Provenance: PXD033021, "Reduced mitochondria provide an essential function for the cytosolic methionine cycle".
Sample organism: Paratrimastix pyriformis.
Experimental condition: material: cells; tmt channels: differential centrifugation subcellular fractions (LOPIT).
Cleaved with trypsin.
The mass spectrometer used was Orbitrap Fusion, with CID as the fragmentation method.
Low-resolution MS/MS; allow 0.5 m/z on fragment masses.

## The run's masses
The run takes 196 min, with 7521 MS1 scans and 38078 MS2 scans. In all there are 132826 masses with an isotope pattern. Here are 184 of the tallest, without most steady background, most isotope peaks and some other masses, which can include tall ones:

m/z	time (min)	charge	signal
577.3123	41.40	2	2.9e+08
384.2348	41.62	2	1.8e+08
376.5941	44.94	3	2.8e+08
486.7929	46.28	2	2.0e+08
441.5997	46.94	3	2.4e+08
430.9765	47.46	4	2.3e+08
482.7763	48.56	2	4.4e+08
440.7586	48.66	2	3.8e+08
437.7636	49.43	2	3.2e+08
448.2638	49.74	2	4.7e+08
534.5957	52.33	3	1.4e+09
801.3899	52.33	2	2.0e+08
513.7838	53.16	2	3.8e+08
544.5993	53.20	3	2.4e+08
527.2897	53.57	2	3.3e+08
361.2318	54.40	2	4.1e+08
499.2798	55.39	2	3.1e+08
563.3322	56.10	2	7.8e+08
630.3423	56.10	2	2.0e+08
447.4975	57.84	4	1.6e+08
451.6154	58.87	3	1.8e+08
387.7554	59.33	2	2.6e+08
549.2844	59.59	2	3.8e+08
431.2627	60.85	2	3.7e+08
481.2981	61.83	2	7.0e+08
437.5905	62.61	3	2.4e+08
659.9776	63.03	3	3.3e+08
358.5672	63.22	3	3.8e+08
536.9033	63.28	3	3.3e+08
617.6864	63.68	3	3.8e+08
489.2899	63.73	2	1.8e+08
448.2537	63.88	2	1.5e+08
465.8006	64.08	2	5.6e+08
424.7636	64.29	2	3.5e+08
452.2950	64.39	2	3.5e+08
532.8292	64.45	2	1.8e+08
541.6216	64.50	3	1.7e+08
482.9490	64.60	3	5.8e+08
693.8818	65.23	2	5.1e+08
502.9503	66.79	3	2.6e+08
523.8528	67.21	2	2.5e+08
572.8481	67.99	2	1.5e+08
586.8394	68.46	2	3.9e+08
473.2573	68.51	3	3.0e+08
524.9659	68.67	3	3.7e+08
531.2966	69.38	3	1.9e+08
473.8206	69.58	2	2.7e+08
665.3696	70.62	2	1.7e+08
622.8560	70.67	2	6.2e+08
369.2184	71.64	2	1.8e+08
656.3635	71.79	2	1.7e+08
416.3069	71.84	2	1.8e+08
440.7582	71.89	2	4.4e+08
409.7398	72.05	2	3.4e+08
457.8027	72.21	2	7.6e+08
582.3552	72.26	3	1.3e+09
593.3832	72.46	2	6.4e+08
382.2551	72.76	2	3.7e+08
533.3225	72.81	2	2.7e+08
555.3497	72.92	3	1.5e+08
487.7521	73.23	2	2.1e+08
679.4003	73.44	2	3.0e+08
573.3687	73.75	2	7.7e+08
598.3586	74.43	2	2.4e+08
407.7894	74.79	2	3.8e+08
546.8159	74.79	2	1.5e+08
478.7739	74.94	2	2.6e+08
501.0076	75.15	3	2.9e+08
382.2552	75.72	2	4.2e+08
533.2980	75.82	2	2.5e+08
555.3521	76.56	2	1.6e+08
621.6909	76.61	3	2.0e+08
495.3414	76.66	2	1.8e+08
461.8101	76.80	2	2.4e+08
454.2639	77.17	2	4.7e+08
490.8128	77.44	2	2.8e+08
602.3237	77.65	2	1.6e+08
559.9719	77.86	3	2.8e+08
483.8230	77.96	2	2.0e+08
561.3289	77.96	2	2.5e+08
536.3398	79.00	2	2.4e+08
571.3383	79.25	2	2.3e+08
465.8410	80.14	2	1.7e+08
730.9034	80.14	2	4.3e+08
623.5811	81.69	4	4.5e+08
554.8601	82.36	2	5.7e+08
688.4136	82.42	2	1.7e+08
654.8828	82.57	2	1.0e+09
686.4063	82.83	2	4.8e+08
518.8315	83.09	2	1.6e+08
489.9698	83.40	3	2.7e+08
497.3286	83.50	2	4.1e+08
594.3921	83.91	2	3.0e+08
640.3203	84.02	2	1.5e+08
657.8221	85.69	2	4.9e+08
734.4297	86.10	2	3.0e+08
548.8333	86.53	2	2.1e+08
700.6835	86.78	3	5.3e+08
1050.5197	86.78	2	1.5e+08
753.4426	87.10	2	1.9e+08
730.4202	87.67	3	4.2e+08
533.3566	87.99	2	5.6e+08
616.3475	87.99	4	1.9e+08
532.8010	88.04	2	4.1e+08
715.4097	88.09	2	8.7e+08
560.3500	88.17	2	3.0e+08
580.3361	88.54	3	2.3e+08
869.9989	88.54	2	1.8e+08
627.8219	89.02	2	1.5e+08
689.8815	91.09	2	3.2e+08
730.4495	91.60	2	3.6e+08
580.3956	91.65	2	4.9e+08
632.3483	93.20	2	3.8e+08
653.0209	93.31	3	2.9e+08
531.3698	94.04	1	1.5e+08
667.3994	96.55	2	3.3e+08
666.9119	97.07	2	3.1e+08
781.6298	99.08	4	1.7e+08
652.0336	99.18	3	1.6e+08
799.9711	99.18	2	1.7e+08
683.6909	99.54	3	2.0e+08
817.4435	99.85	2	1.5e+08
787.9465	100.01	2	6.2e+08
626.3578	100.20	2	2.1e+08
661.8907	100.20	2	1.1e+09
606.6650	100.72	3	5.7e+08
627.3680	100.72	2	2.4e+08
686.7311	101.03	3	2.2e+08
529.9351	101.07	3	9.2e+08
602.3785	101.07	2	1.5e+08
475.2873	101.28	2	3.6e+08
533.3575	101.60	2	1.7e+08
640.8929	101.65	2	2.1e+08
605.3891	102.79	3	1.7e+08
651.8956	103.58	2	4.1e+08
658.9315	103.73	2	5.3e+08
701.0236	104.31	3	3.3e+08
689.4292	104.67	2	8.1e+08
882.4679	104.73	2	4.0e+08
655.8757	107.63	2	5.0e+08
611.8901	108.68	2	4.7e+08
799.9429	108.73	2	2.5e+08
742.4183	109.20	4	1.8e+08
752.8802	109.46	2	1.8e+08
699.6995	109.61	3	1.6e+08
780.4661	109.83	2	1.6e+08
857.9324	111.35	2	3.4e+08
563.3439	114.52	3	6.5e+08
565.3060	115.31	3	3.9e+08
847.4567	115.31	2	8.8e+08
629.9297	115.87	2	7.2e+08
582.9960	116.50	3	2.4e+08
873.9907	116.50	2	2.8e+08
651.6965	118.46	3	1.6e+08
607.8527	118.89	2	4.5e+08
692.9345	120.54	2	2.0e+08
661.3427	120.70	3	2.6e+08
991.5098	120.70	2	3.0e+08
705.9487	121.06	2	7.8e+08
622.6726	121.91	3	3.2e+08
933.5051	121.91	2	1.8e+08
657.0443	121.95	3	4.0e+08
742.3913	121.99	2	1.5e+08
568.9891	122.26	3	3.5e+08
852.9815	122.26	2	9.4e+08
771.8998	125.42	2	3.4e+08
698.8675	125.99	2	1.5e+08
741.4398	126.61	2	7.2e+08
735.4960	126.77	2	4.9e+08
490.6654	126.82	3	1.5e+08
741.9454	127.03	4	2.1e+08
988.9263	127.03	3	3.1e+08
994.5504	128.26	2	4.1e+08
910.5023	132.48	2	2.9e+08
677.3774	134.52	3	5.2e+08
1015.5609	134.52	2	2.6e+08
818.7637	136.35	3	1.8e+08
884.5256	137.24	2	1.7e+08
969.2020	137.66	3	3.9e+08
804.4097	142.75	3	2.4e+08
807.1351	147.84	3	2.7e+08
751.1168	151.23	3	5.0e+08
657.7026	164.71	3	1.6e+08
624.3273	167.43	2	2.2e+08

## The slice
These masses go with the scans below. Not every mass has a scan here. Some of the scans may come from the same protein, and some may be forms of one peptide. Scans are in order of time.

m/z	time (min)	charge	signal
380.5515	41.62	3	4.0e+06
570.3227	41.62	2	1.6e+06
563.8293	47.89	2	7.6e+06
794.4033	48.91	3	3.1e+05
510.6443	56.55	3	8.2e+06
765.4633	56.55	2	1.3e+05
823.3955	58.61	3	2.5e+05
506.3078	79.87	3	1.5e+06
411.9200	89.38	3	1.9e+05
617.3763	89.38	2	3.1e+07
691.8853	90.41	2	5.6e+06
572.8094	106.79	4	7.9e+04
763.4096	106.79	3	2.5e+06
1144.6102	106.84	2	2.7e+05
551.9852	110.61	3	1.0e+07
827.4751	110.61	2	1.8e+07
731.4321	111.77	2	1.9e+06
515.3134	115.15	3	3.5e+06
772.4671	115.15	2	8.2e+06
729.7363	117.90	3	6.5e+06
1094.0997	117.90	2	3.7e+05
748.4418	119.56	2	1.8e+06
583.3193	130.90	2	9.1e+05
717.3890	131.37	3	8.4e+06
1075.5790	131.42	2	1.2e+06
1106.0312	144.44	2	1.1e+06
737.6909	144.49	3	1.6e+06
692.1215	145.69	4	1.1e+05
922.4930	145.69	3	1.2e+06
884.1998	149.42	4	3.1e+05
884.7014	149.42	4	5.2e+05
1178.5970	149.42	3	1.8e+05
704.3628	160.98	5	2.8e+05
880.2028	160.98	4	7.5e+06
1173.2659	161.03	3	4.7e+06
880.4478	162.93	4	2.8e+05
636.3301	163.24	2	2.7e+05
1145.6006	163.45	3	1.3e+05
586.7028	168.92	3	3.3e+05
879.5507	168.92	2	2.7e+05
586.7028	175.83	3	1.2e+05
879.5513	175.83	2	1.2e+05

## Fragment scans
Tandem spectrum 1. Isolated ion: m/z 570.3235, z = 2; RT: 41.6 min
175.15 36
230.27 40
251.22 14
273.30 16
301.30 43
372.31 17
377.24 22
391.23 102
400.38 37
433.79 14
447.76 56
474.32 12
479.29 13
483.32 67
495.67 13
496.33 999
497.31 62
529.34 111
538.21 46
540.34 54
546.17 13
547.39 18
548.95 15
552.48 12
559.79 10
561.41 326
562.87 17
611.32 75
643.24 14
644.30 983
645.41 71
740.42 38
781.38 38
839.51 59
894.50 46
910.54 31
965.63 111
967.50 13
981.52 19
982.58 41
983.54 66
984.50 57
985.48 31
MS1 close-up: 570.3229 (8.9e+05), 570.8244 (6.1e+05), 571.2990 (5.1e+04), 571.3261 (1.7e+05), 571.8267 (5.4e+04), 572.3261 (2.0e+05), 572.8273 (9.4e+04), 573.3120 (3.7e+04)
Annotation:
mz,ion
175.15,y1
301.30,b1
372.31,a2
391.23,b5++
400.38,b2
447.76,b6++
483.32,b7++
496.33,y4
497.31,y4 13C
529.34,b3
561.41,precursor-H2O++
611.32,y5
644.30,b4
645.41,b4 13C
740.42,y6
781.38,b5
839.51,y7
894.50,b6
965.63,b7
Sequence: [TMT6plex]-AVEDHLAR (99%)

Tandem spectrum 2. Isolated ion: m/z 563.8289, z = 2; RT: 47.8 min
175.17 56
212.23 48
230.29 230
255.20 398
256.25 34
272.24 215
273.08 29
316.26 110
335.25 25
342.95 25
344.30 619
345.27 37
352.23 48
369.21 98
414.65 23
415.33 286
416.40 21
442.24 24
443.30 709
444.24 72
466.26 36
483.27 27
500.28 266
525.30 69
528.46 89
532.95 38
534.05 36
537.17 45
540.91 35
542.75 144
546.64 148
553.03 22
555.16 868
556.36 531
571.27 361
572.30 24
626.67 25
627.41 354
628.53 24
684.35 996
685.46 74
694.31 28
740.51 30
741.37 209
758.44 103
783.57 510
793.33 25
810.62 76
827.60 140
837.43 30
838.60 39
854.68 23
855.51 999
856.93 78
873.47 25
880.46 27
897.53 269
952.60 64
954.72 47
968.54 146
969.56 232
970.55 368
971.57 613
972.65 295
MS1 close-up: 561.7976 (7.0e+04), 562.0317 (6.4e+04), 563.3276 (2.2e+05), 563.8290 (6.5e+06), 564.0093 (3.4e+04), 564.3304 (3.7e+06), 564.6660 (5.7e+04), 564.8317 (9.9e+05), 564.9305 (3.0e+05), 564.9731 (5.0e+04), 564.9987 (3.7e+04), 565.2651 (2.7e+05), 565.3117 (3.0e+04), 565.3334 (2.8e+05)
Annotation:
mz,ion
175.17,y1
255.20,y2-NH3
272.24,y2
316.26,a1
344.30,b1
369.21,y3-NH3
415.33,a2
443.30,y4 or b2
483.27,y5-NH3
500.28,y5
528.46,a3
555.16,precursor-H2O++
571.27,y6
572.30,y6 13C
627.41,b4
628.53,b4 13C
684.35,y7
685.46,y7 13C
741.37,b6
783.57,y8
837.43,b7-H2O
855.51,b7
952.60,b8
Sequence: [TMT6plex]-NVIAGGNPR (99%)

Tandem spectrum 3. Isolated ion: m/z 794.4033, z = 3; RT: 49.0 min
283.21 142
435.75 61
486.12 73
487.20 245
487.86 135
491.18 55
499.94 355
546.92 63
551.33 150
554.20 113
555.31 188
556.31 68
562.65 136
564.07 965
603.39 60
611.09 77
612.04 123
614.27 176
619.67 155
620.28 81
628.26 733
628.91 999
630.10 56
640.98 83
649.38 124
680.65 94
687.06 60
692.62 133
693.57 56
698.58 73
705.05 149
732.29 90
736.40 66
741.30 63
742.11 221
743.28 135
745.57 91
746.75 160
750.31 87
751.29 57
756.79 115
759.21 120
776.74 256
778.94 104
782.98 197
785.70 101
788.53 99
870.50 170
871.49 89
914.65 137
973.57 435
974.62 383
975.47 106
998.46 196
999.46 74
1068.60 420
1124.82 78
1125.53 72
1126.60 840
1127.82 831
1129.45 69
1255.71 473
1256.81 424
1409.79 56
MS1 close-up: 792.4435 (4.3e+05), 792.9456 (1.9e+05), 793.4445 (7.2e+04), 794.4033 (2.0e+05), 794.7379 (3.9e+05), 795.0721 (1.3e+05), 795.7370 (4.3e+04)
Annotation:
mz,ion
435.75,b5++
486.12,b2
487.20,y9++
499.94,b6++
551.33,y10++
554.20,y5
564.07,b7++
611.09,y6
614.27,b3
628.26,y12++
640.98,b9++
692.62,y13++
705.05,b10++
756.79,y14++
788.53,precursor-H2O+++
870.50,b5
871.49,b5 13C
914.65,b14++
973.57,y9
998.46,b6
999.46,b6 13C
1125.53,b18++
1126.60,b7
1255.71,y12
1256.81,y12 13C
Sequence: [TMT6plex]-QQQQQQQPGQPHQGPPLNN (99%)

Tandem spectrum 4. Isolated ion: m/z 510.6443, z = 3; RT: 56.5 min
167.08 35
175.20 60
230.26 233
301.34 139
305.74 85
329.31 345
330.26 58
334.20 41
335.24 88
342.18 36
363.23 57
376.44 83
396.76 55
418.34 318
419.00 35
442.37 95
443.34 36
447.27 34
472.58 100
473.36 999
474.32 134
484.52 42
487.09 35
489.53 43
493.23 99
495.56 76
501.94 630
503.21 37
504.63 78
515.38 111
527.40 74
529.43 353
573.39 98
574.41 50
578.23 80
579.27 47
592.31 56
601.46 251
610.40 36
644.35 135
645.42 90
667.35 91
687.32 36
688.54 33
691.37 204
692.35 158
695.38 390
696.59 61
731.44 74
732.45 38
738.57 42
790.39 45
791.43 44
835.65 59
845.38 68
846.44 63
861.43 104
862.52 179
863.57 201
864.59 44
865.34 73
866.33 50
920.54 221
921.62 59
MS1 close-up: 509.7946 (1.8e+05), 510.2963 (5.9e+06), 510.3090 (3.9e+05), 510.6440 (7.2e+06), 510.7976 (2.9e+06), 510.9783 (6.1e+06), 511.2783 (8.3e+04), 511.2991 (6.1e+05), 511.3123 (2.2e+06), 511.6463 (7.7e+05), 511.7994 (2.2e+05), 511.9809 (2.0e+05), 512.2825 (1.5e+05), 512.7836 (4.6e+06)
Annotation:
mz,ion
301.34,a1
305.74,y3++
329.31,b1
334.20,y4++
335.24,y8+++
396.76,b6++
418.34,y6++
473.36,y2
474.32,y2 13C
527.40,b3
529.43,b9++
601.46,y10++
610.40,y3
667.35,y4
695.38,b5
738.57,y5
835.65,y6
863.57,b7
864.59,b7 13C
920.54,b8
921.62,b8 13C
Sequence: [TMT6plex]-VPTPAPAGHPK[TMT6plex] (99%)

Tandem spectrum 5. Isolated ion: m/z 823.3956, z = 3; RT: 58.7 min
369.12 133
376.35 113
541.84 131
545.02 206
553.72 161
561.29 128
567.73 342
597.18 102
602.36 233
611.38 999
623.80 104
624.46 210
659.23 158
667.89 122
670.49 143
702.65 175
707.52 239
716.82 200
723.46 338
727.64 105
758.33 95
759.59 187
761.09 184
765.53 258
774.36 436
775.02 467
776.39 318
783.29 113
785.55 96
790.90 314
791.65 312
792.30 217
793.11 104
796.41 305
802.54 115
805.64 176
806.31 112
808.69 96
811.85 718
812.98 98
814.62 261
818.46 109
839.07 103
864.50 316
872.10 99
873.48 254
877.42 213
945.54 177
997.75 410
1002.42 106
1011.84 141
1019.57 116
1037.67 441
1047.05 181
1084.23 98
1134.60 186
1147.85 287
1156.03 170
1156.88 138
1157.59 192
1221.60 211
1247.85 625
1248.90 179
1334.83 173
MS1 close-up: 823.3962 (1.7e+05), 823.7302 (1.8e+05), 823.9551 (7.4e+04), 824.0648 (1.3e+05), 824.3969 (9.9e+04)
Annotation:
mz,ion
376.35,y1
545.02,y12+++
561.29,y3
567.73,b8++
602.36,b9-H2O++
611.38,b9++
624.46,y9++
667.89,y10++
707.52,b11-H2O++
716.82,b11++
723.46,b5
759.59,y5-NH3
776.39,y5
796.41,b12++
873.48,y13++
877.42,y6
945.54,b15-H2O++
997.75,b7
1011.84,b16++
1019.57,y7-H2O
1037.67,y7
1047.05,b17++
1134.60,b8
1221.60,b9
1247.85,y9
1248.90,y9 13C
1334.83,y10
Sequence: [TMT6plex]-SGAYDNC[Carbamidomethyl]HSPIC[Carbamidomethyl]TSQNAK[TMT6plex] (99%)

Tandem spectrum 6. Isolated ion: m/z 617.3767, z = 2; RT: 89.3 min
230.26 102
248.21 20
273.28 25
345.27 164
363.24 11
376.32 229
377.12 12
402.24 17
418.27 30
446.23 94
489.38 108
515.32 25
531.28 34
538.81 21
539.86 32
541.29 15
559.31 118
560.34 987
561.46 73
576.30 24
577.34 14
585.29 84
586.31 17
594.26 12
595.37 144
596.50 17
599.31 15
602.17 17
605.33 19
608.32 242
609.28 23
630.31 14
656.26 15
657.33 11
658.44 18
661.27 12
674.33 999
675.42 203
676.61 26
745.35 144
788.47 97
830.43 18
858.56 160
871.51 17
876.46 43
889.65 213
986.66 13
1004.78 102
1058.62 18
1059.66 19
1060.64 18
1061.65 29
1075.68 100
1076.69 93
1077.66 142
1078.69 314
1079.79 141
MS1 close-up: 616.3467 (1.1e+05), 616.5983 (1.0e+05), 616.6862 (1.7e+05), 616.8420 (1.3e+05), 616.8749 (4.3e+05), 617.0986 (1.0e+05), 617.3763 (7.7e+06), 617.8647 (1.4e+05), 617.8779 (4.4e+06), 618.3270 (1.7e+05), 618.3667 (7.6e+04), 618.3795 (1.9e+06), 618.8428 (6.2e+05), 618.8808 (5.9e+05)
Annotation:
mz,ion
345.27,b1
376.32,y1
418.27,a2
446.23,b2
489.38,y2
531.28,a3
559.31,b3
560.34,y3
561.46,y3 13C
608.32,precursor-H2O++
674.33,b4
675.42,y4
676.61,y4 13C
745.35,b5
788.47,y5
858.56,b6
889.65,y6
Sequence: [TMT6plex]-DTLDALK[TMT6plex] (99%)

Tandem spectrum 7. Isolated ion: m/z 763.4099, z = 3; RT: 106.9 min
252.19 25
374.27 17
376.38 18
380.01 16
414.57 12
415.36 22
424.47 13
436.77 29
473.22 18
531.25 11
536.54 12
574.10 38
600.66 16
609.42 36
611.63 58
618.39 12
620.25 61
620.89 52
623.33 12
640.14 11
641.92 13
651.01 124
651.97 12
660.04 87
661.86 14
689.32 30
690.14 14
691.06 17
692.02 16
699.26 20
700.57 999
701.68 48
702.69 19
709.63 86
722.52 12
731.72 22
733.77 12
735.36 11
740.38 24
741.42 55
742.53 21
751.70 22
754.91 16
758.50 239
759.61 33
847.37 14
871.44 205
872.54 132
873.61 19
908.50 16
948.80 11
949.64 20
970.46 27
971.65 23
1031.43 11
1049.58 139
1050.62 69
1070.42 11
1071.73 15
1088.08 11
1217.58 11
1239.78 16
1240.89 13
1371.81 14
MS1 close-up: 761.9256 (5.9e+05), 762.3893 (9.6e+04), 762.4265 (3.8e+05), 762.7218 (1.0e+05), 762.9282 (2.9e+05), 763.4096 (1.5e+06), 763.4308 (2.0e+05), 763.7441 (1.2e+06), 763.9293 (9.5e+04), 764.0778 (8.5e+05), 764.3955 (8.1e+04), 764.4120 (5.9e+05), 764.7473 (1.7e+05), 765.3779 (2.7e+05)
Annotation:
mz,ion
609.42,b11++
620.25,y12++
651.01,b12-H2O++
660.04,b12++
689.32,b5
690.14,b5 13C
700.57,b13-H2O++
709.63,b13++
740.38,y7-H2O
741.42,y7-NH3
742.53,y7-NH3 13C
758.50,y7
759.61,y7 13C
871.44,y8
872.54,y8 13C
970.46,y9
1049.58,b9
1050.62,b9 13C
Sequence: [TMT6plex]-MVASASASDPATVLPSTVAQR (99%)

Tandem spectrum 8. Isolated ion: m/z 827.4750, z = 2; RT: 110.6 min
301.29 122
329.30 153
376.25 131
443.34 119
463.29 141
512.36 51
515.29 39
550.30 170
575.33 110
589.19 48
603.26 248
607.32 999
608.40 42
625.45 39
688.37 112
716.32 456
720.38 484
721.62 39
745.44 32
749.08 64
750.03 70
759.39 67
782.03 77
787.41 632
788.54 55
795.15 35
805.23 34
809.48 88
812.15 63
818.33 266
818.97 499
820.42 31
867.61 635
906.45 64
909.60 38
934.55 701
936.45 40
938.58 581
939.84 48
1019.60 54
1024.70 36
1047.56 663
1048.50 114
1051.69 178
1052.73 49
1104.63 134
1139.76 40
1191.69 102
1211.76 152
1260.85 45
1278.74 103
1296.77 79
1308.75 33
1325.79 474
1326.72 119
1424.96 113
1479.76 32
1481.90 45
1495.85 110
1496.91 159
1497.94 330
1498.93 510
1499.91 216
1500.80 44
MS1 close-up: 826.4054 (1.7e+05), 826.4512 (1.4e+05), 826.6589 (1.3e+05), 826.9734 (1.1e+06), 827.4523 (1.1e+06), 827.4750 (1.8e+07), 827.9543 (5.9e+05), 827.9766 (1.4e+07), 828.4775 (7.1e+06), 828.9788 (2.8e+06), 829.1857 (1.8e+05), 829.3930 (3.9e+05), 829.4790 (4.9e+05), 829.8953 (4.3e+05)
Annotation:
mz,ion
301.29,a1
329.30,b1
376.25,y1
443.34,b2
463.29,y2
550.30,y3
575.33,a3
603.26,b3
607.32,y4
608.40,y4 13C
688.37,a4
716.32,b4
720.38,y5
759.39,a5
787.41,b5
788.54,b5 13C
818.33,precursor-H2O++
867.61,y6
906.45,a6
934.55,b6
938.58,y7
1019.60,a7
1047.56,b7
1048.50,b7 13C
1051.69,y8
1052.73,y8 13C
1104.63,b8
1191.69,b9
1211.76,y9
1278.74,b10
1308.75,y10-NH3
1325.79,y10
1326.72,y10 13C
Sequence: [TMT6plex]-VNC[Carbamidomethyl]LAFIGSSK[TMT6plex] (99%)

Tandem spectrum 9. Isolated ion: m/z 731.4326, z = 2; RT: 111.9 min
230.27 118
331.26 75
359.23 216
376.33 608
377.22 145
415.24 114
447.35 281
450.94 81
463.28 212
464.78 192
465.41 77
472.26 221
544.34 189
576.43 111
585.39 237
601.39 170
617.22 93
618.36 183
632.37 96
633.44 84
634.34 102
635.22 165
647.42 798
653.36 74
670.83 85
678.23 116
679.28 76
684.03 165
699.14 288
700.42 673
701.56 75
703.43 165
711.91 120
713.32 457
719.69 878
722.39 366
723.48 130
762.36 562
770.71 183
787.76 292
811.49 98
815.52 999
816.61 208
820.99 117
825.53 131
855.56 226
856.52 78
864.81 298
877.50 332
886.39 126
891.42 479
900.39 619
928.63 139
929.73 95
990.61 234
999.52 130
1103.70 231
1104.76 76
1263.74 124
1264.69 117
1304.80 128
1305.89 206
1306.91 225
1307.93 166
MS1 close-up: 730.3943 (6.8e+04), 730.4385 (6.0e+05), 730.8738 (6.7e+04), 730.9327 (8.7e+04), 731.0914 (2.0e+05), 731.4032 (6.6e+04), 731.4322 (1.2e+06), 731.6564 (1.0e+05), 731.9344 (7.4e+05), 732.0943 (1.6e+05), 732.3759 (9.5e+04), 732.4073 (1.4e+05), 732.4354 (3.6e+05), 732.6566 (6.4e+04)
Annotation:
mz,ion
331.26,a1
359.23,b1
376.33,y1
377.22,y1 13C
463.28,y2
472.26,b2
576.43,y3
585.39,b3
647.42,y4
700.42,b4
701.56,b4 13C
722.39,precursor-H2O++
762.36,y5
815.52,b5
816.61,b5 13C
877.50,y6
886.39,b6
990.61,y7
999.52,b7
1103.70,y8
1104.76,y8 13C
Sequence: [TMT6plex]-ELIDDALSK[TMT6plex] (99%)

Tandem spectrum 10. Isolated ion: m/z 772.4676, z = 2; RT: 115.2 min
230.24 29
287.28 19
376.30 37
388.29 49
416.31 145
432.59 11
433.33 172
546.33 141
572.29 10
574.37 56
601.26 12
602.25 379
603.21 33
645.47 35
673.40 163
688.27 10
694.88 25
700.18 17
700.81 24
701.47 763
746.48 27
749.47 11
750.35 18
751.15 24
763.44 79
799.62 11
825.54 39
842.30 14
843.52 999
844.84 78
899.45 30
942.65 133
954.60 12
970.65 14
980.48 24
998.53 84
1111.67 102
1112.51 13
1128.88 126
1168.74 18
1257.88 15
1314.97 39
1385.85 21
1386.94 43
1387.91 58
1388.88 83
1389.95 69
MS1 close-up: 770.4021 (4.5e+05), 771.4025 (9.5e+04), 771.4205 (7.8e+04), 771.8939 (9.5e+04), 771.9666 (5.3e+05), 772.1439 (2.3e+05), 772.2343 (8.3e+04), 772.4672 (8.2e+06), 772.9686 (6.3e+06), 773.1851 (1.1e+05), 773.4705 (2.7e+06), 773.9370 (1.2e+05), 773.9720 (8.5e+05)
Annotation:
mz,ion
376.30,y1
388.29,a2
416.31,b2
433.33,y2
546.33,y3
574.37,a3
602.25,b3
603.21,b3 13C
645.47,y4
673.40,a4
701.47,b4
746.48,y5
763.44,precursor-H2O++
825.54,y6-H2O
843.52,y6
899.45,b6
942.65,y7
980.48,b7-H2O
998.53,b7
1111.67,b8
1112.51,b8 13C
1128.88,y8
1168.74,b9
Sequence: [TMT6plex]-GEWVPTVIGK[TMT6plex] (99%)

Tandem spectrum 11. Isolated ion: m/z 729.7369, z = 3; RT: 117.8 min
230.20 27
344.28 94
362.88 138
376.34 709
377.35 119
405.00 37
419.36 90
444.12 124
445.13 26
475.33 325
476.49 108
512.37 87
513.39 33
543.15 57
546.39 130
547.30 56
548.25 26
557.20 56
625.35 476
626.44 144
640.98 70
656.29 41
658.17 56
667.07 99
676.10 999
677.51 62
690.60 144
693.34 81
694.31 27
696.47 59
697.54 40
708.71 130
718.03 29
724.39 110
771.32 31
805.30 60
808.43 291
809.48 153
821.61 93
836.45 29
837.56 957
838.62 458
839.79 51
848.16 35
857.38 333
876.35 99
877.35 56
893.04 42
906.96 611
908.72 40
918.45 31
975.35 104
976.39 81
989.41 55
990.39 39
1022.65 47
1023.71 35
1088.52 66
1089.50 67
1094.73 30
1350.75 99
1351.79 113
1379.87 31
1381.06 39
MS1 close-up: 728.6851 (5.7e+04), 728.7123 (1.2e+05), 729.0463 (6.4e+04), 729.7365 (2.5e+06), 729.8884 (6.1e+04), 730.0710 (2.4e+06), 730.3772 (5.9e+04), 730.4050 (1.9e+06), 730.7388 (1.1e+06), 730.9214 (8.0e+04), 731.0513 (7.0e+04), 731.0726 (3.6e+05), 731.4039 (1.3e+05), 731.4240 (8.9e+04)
Annotation:
mz,ion
344.28,b1
362.88,b5++
376.34,y1
377.35,y1 13C
419.36,b6++
475.33,y2
476.49,y2 13C
512.37,b3
513.39,b3 13C
546.39,y3
625.35,b4
626.44,b4 13C
640.98,b10++
667.07,y10-H2O++
676.10,y10++
690.60,b11++
693.34,y4
694.31,y4 13C
696.47,a5
724.39,b5
808.43,y5
809.48,y5 13C
821.61,b13++
837.56,b6
857.38,b14++
906.96,b15++
1022.65,y7
1023.71,y7 13C
1094.73,b8
1350.75,y10
1351.79,a11
1379.87,b11
Sequence: [TMT6plex]-NPAIVLPC[Carbamidomethyl]ADVDM[Oxidation]AVK[TMT6plex] (99%)

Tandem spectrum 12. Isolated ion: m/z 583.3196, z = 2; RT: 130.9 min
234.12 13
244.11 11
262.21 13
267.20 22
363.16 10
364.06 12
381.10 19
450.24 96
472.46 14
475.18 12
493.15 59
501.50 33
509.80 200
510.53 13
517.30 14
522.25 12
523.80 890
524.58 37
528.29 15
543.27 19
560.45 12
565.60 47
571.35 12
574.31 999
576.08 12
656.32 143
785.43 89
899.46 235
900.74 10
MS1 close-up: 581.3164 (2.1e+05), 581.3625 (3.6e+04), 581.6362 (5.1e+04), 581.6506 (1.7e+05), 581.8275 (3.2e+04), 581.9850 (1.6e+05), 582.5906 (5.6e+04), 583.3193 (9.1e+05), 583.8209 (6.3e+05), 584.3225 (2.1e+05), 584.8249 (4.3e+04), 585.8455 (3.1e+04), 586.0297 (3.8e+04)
Annotation:
mz,ion
267.20,y2
493.15,y4-NH3
574.31,precursor-H2O++
656.32,b4
785.43,b5
899.46,b6
Sequence: [TMT6plex]-IEAIENFT (99%)

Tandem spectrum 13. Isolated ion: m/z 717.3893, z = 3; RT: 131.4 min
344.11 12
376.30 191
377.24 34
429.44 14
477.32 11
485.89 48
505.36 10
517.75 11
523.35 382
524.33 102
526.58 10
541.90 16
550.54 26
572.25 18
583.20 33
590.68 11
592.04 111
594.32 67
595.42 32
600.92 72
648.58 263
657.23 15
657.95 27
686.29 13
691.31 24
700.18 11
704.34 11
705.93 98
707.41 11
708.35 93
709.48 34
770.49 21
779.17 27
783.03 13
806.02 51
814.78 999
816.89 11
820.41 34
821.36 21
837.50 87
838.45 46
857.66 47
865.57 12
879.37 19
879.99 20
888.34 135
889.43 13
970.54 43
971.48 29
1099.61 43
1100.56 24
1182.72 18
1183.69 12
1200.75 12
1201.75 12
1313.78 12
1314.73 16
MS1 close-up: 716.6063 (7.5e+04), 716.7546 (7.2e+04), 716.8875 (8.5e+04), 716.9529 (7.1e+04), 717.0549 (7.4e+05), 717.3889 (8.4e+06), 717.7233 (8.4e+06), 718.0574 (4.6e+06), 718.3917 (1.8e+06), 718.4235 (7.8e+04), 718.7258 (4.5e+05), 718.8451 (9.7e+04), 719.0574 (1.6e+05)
Annotation:
mz,ion
376.30,y1
377.24,y1 13C
485.89,b7++
523.35,y2
524.33,y2 13C
550.54,b8++
592.04,b9-H2O++
594.32,y3
595.42,y3 13C
600.92,b9++
648.58,b10-H2O++
708.35,y4
709.48,y4 13C
779.17,b12++
814.78,b13++
820.41,y5-NH3
821.36,y5-NH3 13C
837.50,y5
838.45,y5 13C
888.34,b14++
970.54,b7
971.48,b7 13C
1099.61,b8
1100.56,b8 13C
Sequence: [TMT6plex]-NDINGNIETLENAFK[TMT6plex] (99%)

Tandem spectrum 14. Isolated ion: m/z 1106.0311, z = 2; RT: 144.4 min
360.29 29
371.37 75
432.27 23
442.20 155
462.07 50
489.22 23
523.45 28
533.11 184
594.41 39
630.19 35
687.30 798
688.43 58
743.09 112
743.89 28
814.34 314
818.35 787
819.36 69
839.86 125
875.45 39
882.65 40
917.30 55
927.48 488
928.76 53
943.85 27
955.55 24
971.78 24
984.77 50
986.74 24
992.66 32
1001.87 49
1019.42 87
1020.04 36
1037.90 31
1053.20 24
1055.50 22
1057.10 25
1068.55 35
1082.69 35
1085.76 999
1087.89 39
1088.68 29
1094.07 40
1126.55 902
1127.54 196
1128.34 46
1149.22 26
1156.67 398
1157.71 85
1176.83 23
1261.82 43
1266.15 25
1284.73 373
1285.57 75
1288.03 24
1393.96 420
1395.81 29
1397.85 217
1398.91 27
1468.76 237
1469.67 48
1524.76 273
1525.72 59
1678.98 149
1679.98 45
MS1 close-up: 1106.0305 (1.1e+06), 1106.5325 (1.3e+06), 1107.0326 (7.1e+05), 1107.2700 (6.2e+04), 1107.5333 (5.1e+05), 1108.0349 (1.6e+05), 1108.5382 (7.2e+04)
Annotation:
mz,ion
432.27,y3
462.07,b3
489.22,y4
533.11,b4
630.19,b5
687.30,y6
688.43,y6 13C
743.09,b6
743.89,b6 13C
814.34,b7
818.35,y7
819.36,y7 13C
839.86,y16++
875.45,y17++
917.30,y8
927.48,b8
955.55,y18++
1019.42,y19++
1055.50,b9
1068.55,y10-NH3
1085.76,y10
1126.55,b10
1127.54,b10 13C
1156.67,y11
1157.71,y11 13C
1284.73,y12
1285.57,y12 13C
1393.96,b13
1397.85,y13
1398.91,y13 13C
1468.76,y14
1469.67,y14 13C
1524.76,b14
1525.72,b14 13C
1678.98,y16
1679.98,y16 13C
Sequence: [Acetyl]-MQC[Carbamidomethyl]APIAIQAPAVMPTGPC[Carbamidomethyl]R (99%)

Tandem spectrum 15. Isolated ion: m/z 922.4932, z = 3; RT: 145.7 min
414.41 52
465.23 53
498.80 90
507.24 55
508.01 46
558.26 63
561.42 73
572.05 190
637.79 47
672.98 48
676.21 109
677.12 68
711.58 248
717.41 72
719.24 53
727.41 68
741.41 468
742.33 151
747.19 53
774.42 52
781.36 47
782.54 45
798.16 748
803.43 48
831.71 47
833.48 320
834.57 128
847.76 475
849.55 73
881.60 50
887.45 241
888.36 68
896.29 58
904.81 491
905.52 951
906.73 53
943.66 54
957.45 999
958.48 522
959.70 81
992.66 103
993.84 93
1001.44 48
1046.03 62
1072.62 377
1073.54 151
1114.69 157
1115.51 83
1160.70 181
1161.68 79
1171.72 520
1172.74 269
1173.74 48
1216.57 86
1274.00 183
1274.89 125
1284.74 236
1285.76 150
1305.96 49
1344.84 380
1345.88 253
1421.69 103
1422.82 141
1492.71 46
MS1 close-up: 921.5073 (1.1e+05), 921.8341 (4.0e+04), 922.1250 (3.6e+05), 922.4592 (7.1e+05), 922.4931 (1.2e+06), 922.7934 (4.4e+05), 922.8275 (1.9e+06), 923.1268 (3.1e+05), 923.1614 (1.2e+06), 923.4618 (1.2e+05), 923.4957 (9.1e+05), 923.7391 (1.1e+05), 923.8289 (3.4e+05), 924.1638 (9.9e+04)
Annotation:
mz,ion
414.41,b2
561.42,b3
672.98,b11++
711.58,y12++
741.41,b12++
747.19,y13++
798.16,b13++
803.43,y14++
833.48,b6
834.57,b6 13C
847.76,b14++
904.81,b15++
957.45,y8
958.48,y8 13C
1072.62,y9
1073.54,y9 13C
1160.70,b9
1161.68,b9 13C
1171.72,y10
1172.74,y10 13C
1216.57,b21++
1284.74,y11
1285.76,y11 13C
1344.84,b11
1345.88,b11 13C
1421.69,y12
1492.71,y13
Sequence: [TMT6plex]-AIFGTNPTEIAHLVDPLANQVC[Carbamidomethyl]R (99%)

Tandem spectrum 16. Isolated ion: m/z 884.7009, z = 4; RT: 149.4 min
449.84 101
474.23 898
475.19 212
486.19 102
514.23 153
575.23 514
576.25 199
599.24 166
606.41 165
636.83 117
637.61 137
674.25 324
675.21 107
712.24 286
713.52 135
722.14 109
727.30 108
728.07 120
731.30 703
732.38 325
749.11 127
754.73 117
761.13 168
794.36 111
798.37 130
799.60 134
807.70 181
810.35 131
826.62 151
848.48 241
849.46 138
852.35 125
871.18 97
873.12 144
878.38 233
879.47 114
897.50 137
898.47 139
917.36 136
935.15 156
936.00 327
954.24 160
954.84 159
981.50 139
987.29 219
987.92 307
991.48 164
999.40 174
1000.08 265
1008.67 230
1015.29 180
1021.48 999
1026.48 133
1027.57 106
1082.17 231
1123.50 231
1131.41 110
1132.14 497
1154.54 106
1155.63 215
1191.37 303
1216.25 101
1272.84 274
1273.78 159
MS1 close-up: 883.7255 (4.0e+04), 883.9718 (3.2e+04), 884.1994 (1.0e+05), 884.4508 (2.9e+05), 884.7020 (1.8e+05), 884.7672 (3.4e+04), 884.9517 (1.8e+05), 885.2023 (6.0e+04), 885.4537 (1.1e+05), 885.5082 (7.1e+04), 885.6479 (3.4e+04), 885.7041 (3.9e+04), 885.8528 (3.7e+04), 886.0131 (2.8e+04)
Annotation:
mz,ion
474.23,y4
475.19,y4 13C
486.19,b3
575.23,y5
576.25,y5 13C
599.24,b4
636.83,y12++
674.25,y6
675.21,y6 13C
731.30,y7
732.38,y7 13C
878.38,y8
897.50,b7
991.48,y9
1008.67,b18++
1026.48,b8
1027.57,b8 13C
1082.17,b19++
1131.41,b20++
1154.54,b9
Sequence: [TMT6plex]-GAQLINAEQGGGQC[Carbamidomethyl]TETAM[Oxidation]VPAILFGVTPAMR selected as M+2 (90%)

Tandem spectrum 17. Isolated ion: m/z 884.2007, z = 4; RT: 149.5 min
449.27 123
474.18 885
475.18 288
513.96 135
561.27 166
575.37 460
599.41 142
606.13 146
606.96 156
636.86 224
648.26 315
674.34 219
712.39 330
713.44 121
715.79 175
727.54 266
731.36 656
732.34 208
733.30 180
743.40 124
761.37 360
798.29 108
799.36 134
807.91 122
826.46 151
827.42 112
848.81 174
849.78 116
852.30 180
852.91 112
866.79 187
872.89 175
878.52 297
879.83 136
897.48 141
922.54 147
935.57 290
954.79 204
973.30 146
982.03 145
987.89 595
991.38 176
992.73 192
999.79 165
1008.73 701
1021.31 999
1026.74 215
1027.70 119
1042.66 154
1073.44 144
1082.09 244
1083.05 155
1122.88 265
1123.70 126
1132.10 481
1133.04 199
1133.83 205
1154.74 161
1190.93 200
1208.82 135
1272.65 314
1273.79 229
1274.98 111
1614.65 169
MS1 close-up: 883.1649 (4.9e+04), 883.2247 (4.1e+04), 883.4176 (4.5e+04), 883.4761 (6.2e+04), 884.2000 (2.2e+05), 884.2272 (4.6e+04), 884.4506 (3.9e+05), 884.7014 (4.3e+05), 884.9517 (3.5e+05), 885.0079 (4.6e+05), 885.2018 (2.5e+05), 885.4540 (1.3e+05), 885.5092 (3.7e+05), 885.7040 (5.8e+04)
Annotation:
mz,ion
474.18,y4
475.18,y4 13C
575.37,y5
599.41,b4
636.86,y12++
674.34,y6
712.39,b5
713.44,b5 13C
731.36,y7
732.34,y7 13C
826.46,b6
878.52,y8
879.83,precursor-H2O++++
897.48,b7
922.54,b16++
991.38,y9
1008.73,b18++
1082.09,b19++
1133.83,y21++
1154.74,b9
1272.65,y12
1273.79,y12 13C
Sequence: [TMT6plex]-GAQLINAEQGGGQC[Carbamidomethyl]TETAM[Oxidation]VPAILFGVTPAMR (90%)

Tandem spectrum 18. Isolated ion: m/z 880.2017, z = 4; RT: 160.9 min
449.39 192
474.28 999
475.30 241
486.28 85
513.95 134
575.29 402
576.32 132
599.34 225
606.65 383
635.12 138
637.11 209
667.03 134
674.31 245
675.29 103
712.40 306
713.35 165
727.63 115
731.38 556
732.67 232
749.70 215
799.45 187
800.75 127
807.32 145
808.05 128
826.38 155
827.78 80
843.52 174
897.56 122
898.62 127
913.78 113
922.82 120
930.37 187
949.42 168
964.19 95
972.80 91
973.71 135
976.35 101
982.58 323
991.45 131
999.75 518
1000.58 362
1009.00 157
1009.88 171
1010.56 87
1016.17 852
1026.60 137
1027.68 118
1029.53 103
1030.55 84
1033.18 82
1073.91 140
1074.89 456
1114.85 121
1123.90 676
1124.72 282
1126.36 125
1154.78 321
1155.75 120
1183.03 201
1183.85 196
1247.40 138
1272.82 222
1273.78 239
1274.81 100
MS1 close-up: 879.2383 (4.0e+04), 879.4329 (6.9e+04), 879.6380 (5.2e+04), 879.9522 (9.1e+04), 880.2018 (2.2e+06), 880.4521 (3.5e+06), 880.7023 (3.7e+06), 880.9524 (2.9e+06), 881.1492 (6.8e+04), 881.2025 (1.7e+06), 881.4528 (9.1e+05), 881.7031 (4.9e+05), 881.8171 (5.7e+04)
Against scan 17, this peptide measures about 16.00 Da lighter. Shared peaks include scan 17's b7, y4, y5, y6, y7, y9, y12 and y12++. Moved by the same mass, divided by the ion's charge: scan 17's b19++ to 1073.91.
Annotation:
mz,ion
474.28,y4
475.30,y4 13C
486.28,b3
575.29,y5
576.32,y5 13C
599.34,b4
637.11,y12++
674.31,y6
675.29,y6 13C
712.40,b5
731.38,y7
897.56,b7
991.45,y9
999.75,b18-H2O++
1026.60,b8
1033.18,y19++
1073.91,b19++
1123.90,b20++
1272.82,y12
Sequence: [TMT6plex]-GAQLINAEQGGGQC[Carbamidomethyl]TETAMVPAILFGVTPAMR (90%)

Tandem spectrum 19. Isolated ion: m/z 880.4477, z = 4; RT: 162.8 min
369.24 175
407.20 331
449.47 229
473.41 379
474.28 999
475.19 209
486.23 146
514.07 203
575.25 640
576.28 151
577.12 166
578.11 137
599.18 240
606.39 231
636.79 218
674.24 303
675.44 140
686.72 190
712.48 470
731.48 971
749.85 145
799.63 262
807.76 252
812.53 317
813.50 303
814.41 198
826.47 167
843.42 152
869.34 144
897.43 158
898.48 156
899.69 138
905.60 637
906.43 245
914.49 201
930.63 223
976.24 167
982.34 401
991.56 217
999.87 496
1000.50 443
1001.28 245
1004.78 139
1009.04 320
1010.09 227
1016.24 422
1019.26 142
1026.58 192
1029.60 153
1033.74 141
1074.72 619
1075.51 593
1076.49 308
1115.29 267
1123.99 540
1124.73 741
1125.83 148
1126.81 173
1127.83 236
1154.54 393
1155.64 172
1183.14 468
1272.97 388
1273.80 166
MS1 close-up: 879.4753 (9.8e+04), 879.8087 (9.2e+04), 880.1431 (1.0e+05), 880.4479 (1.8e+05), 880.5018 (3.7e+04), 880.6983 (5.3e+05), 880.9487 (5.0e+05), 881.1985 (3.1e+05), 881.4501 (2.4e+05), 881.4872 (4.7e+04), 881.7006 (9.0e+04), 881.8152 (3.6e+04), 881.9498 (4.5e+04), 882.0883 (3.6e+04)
Relative to scan 18, the neutral mass is about 0.98 Da heavier. The peaks in common include that scan's b8, b20++, y4, y5, y6, y7, y9 and y12.
Annotation:
mz,ion
474.28,y4
475.19,y4 13C
486.23,b3
575.25,y5
576.28,y5 13C
674.24,y6
675.44,y6 13C
686.72,y13++
712.48,b5
731.48,y7
826.47,b6
897.43,b7
991.56,y9
1009.04,b18++
1026.58,b8
1074.72,b19++
1115.29,b20-H2O++
1123.99,b20++
1154.54,y22++ or b9
1183.14,y23++
1272.97,y12
1273.80,y12 13C
Sequence: [TMT6plex]-GAQLINAEQGGGQ[Deamidated]C[Carbamidomethyl]TETAMVPAILFGVTPAMR (55%); else [TMT6plex]-GAQLINAEQ[Deamidated]GGGQC[Carbamidomethyl]TETAMVPAILFGVTPAMR (25%)

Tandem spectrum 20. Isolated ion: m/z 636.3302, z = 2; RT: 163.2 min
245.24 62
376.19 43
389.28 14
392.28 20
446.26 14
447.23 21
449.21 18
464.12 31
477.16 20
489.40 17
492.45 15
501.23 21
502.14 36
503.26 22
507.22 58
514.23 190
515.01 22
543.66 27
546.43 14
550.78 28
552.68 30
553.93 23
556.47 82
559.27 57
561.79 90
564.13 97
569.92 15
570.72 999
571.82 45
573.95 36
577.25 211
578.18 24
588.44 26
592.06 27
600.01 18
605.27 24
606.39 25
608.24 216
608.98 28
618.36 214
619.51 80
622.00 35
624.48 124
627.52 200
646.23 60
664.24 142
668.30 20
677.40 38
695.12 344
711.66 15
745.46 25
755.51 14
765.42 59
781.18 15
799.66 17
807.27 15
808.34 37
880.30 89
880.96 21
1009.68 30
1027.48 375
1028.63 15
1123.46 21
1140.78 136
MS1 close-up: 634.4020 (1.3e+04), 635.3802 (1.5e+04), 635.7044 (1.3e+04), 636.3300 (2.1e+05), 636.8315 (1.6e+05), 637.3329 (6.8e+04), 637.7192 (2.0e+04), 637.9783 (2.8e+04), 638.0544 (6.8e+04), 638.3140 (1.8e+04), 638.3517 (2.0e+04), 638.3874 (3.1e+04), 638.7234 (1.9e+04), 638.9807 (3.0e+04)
Annotation:
mz,ion
245.24,y2
392.28,y3
447.23,b4-NH3
464.12,b4
507.22,y4
559.27,b5-H2O
577.25,b5
578.18,b5 13C
608.24,y5
627.52,precursor-H2O++
646.23,b6-H2O
664.24,b6
677.40,y6-H2O
695.12,y6
765.42,b7
808.34,y7
880.30,b8
1027.48,b9
1028.63,b9 13C
1123.46,b10-NH3
1140.78,b10
Sequence: QSTFLSTDFLL (99%)

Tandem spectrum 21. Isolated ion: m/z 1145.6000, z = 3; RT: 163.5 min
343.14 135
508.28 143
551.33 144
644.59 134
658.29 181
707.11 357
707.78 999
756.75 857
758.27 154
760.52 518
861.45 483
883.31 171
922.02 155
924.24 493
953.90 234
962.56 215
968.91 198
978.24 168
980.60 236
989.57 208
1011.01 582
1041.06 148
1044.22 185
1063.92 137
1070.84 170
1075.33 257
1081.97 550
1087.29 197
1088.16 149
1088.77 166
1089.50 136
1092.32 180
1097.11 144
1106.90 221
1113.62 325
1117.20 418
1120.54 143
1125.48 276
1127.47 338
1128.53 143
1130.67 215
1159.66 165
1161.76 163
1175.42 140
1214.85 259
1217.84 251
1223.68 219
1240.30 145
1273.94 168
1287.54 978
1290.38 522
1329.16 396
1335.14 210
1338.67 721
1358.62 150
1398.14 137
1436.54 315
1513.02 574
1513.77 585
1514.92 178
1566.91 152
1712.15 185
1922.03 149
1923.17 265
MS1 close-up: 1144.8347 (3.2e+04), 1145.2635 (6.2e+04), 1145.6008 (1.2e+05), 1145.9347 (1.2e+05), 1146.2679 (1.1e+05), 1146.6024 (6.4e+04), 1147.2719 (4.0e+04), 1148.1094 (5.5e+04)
Annotation:
mz,ion
658.29,b9++
707.78,b10++
756.75,b4
760.52,y6
861.45,y7
989.57,y8
1011.01,y17++
1070.84,y9-H2O
1088.77,y9
1217.84,b8
1287.54,b20++
1513.02,b11
1712.15,y14
1922.03,y16
Sequence: [TMT6plex]-IFHEEQFGPVVPIC[Carbamidomethyl]VYNSVQTPLDFIR selected as M+1 (45%); else [TMT6plex]-IFHEEQ[Deamidated]FGPVVPIC[Carbamidomethyl]VYNSVQTPLDFIR (35%)

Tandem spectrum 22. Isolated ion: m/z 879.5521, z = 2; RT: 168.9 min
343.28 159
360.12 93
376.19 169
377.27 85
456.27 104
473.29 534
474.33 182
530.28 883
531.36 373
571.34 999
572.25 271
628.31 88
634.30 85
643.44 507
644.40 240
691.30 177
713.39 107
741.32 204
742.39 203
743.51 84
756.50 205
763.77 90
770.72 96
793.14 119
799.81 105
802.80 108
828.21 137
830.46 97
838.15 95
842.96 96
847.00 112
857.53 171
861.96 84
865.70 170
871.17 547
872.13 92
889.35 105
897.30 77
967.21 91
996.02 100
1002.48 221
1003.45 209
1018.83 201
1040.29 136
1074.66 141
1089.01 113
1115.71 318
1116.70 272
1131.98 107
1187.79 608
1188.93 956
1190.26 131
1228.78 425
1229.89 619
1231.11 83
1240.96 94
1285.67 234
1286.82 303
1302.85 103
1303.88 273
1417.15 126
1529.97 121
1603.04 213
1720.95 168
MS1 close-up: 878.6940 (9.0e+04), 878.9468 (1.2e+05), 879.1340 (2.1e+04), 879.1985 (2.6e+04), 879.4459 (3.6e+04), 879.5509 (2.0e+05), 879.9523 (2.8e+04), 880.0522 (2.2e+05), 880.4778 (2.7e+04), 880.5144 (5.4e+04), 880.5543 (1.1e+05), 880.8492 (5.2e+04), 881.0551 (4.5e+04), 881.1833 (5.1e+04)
Annotation:
mz,ion
343.28,b1
376.19,y1
456.27,b2
473.29,y2
474.33,y2 13C
530.28,y3
531.36,y3 13C
571.34,b3
572.25,b3 13C
628.31,b4
643.44,y4
644.40,y4 13C
713.39,a5
741.32,b5
756.50,y5
1002.48,b7
1115.71,b8
1116.70,b8 13C
1187.79,y9
1228.78,b9
1285.67,b10
1302.85,y10
Sequence: [TMT6plex]-LLN[Deamidated]GLFNIIGPK[TMT6plex] (98%)

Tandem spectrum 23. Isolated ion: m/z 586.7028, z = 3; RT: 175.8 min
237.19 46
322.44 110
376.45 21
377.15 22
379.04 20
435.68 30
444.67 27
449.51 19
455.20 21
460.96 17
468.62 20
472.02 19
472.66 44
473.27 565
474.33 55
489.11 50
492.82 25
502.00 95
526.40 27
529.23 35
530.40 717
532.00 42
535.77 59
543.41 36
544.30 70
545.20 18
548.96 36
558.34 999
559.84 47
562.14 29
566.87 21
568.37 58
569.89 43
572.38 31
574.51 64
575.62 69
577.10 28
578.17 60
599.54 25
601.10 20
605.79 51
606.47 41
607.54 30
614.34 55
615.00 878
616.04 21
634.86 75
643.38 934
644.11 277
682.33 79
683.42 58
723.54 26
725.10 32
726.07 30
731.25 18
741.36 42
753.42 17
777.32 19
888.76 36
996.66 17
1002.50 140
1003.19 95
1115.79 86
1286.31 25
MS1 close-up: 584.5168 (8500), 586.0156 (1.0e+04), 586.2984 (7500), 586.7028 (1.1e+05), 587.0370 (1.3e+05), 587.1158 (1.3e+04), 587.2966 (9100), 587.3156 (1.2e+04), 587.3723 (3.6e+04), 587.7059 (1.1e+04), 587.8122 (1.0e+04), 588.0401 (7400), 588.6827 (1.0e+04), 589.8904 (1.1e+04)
Same neutral mass as scan 22, in a different charge state, but 7 min later. Recurring here: that scan's b5, b7, b8, y2, y3 and y4.
Annotation:
mz,ion
237.19,y2++
322.44,y4++
473.27,y2
474.33,y2 13C
492.82,b7-H2O++
502.00,b7++
530.40,y3
543.41,a3
558.34,b8++
605.79,b9-H2O++
615.00,b9++
643.38,y4
741.36,b5
1002.50,b7
1115.79,b8
Sequence: [TMT6plex]-LLN[Deamidated]GLFNIIGPK[TMT6plex] (90%)

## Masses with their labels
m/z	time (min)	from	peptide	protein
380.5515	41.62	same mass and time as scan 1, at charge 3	[TMT6plex]-AVEDHLAR	Alcohol dehydrogenase (A0ABQ8UKW2)
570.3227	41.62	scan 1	[TMT6plex]-AVEDHLAR	Alcohol dehydrogenase (A0ABQ8UKW2)
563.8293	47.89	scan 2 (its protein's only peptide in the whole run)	[TMT6plex]-NVIAGGNPR	YbjN domain-containing protein (A0ABQ8UL12) (rests on one peptide)
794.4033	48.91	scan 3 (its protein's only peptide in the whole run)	[TMT6plex]-QQQQQQQPGQPHQGPPLNN	Uncharacterized protein (A0ABQ8UL04) (rests on one peptide)
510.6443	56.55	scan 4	[TMT6plex]-VPTPAPAGHPK[TMT6plex]	Succinate-semialdehyde dehydrogenase, mitochondrial (A0ABQ8UUA1)
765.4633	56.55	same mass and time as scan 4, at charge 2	[TMT6plex]-VPTPAPAGHPK[TMT6plex]	Succinate-semialdehyde dehydrogenase, mitochondrial (A0ABQ8UUA1)
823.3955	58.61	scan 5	[TMT6plex]-SGAYDNC[Carbamidomethyl]HSPIC[Carbamidomethyl]TSQNAK[TMT6plex]	Succinate-semialdehyde dehydrogenase, mitochondrial (A0ABQ8UUA1)
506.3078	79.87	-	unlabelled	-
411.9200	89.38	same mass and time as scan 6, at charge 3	[TMT6plex]-DTLDALK[TMT6plex]	Succinate-semialdehyde dehydrogenase, mitochondrial (A0ABQ8UUA1)
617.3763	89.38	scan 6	[TMT6plex]-DTLDALK[TMT6plex]	Succinate-semialdehyde dehydrogenase, mitochondrial (A0ABQ8UUA1)
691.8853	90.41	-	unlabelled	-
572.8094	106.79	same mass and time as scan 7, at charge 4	[TMT6plex]-MVASASASDPATVLPSTVAQR	Alcohol dehydrogenase (A0ABQ8UKW2)
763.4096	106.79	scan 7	[TMT6plex]-MVASASASDPATVLPSTVAQR	Alcohol dehydrogenase (A0ABQ8UKW2)
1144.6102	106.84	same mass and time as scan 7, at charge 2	[TMT6plex]-MVASASASDPATVLPSTVAQR	Alcohol dehydrogenase (A0ABQ8UKW2)
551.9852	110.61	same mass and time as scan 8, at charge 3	[TMT6plex]-VNC[Carbamidomethyl]LAFIGSSK[TMT6plex]	Succinate-semialdehyde dehydrogenase, mitochondrial (A0ABQ8UUA1)
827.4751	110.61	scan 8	[TMT6plex]-VNC[Carbamidomethyl]LAFIGSSK[TMT6plex]	Succinate-semialdehyde dehydrogenase, mitochondrial (A0ABQ8UUA1)
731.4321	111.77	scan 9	[TMT6plex]-ELIDDALSK[TMT6plex]	Succinate-semialdehyde dehydrogenase, mitochondrial (A0ABQ8UUA1)
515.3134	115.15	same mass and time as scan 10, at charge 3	[TMT6plex]-GEWVPTVIGK[TMT6plex]	Succinate-semialdehyde dehydrogenase, mitochondrial (A0ABQ8UUA1)
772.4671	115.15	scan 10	[TMT6plex]-GEWVPTVIGK[TMT6plex]	Succinate-semialdehyde dehydrogenase, mitochondrial (A0ABQ8UUA1)
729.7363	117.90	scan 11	[TMT6plex]-NPAIVLPC[Carbamidomethyl]ADVDM[Oxidation]AVK[TMT6plex]	Succinate-semialdehyde dehydrogenase, mitochondrial (A0ABQ8UUA1)
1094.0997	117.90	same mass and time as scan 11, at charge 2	[TMT6plex]-NPAIVLPC[Carbamidomethyl]ADVDM[Oxidation]AVK[TMT6plex]	Succinate-semialdehyde dehydrogenase, mitochondrial (A0ABQ8UUA1)
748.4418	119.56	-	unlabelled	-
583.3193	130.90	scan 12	[TMT6plex]-IEAIENFT	Succinate-semialdehyde dehydrogenase, mitochondrial (A0ABQ8UUA1)
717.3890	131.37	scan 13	[TMT6plex]-NDINGNIETLENAFK[TMT6plex]	Glycolipid transfer protein (A0ABQ8UIY4)
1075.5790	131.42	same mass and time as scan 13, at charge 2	[TMT6plex]-NDINGNIETLENAFK[TMT6plex]	Glycolipid transfer protein (A0ABQ8UIY4)
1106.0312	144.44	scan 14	[Acetyl]-MQC[Carbamidomethyl]APIAIQAPAVMPTGPC[Carbamidomethyl]R	Succinate-semialdehyde dehydrogenase, mitochondrial (A0ABQ8UUA1)
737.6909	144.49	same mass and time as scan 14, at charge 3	[Acetyl]-MQC[Carbamidomethyl]APIAIQAPAVMPTGPC[Carbamidomethyl]R	Succinate-semialdehyde dehydrogenase, mitochondrial (A0ABQ8UUA1)
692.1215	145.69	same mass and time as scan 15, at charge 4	[TMT6plex]-AIFGTNPTEIAHLVDPLANQVC[Carbamidomethyl]R	Succinate-semialdehyde dehydrogenase, mitochondrial (A0ABQ8UUA1)
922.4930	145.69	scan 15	[TMT6plex]-AIFGTNPTEIAHLVDPLANQVC[Carbamidomethyl]R	Succinate-semialdehyde dehydrogenase, mitochondrial (A0ABQ8UUA1)
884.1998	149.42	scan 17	[TMT6plex]-GAQLINAEQGGGQC[Carbamidomethyl]TETAM[Oxidation]VPAILFGVTPAMR	Succinate-semialdehyde dehydrogenase, mitochondrial (A0ABQ8UUA1)
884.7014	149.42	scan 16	[TMT6plex]-GAQLINAEQGGGQC[Carbamidomethyl]TETAM[Oxidation]VPAILFGVTPAMR selected as M+2	Succinate-semialdehyde dehydrogenase, mitochondrial (A0ABQ8UUA1)
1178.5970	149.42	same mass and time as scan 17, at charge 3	[TMT6plex]-GAQLINAEQGGGQC[Carbamidomethyl]TETAM[Oxidation]VPAILFGVTPAMR	Succinate-semialdehyde dehydrogenase, mitochondrial (A0ABQ8UUA1)
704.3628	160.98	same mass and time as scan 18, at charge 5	[TMT6plex]-GAQLINAEQGGGQC[Carbamidomethyl]TETAMVPAILFGVTPAMR	Succinate-semialdehyde dehydrogenase, mitochondrial (A0ABQ8UUA1)
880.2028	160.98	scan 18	[TMT6plex]-GAQLINAEQGGGQC[Carbamidomethyl]TETAMVPAILFGVTPAMR	Succinate-semialdehyde dehydrogenase, mitochondrial (A0ABQ8UUA1)
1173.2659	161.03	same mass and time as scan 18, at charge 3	[TMT6plex]-GAQLINAEQGGGQC[Carbamidomethyl]TETAMVPAILFGVTPAMR	Succinate-semialdehyde dehydrogenase, mitochondrial (A0ABQ8UUA1)
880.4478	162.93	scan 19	[TMT6plex]-GAQLINAEQGGGQ[Deamidated]C[Carbamidomethyl]TETAMVPAILFGVTPAMR (uncertain)	Succinate-semialdehyde dehydrogenase, mitochondrial (A0ABQ8UUA1), if the peptide is right
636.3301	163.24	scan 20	QSTFLSTDFLL	Succinate-semialdehyde dehydrogenase, mitochondrial (A0ABQ8UUA1)
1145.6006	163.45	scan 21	[TMT6plex]-IFHEEQFGPVVPIC[Carbamidomethyl]VYNSVQTPLDFIR selected as M+1 (uncertain)	Succinate-semialdehyde dehydrogenase, mitochondrial (A0ABQ8UUA1)
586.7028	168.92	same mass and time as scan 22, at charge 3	[TMT6plex]-LLN[Deamidated]GLFNIIGPK[TMT6plex]	Glycolipid transfer protein (A0ABQ8UIY4)
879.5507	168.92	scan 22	[TMT6plex]-LLN[Deamidated]GLFNIIGPK[TMT6plex]	Glycolipid transfer protein (A0ABQ8UIY4)
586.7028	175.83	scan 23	[TMT6plex]-LLN[Deamidated]GLFNIIGPK[TMT6plex]	Glycolipid transfer protein (A0ABQ8UIY4)
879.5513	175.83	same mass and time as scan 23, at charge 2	[TMT6plex]-LLN[Deamidated]GLFNIIGPK[TMT6plex]	Glycolipid transfer protein (A0ABQ8UIY4)

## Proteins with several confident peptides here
- Scans 1 and 7: 2 peptides of Alcohol dehydrogenase (PAPYR_3898, A0ABQ8UKW2). These scans cover residues 324-352 of its 433 residues.
- Scans 4, 5, 6, 8, 9, 10, 11, 12, 14, 15, 16, 17, 18, 20 and 21: 13 peptides of Succinate-semialdehyde dehydrogenase, mitochondrial (PAPYR_1290, A0ABQ8UUA1). These scans cover residues 1-31, 67-94, 130-137, 168-174, 274-284, 309-324, 391-458, 467-489 and 551-561 of its 561 residues. Scan 19 may belong here too.
- Scans 13, 22 and 23: 2 peptides of Glycolipid transfer protein (PAPYR_5931, A0ABQ8UIY4). These scans cover residues 47-58 and 65-79 of its 346 residues.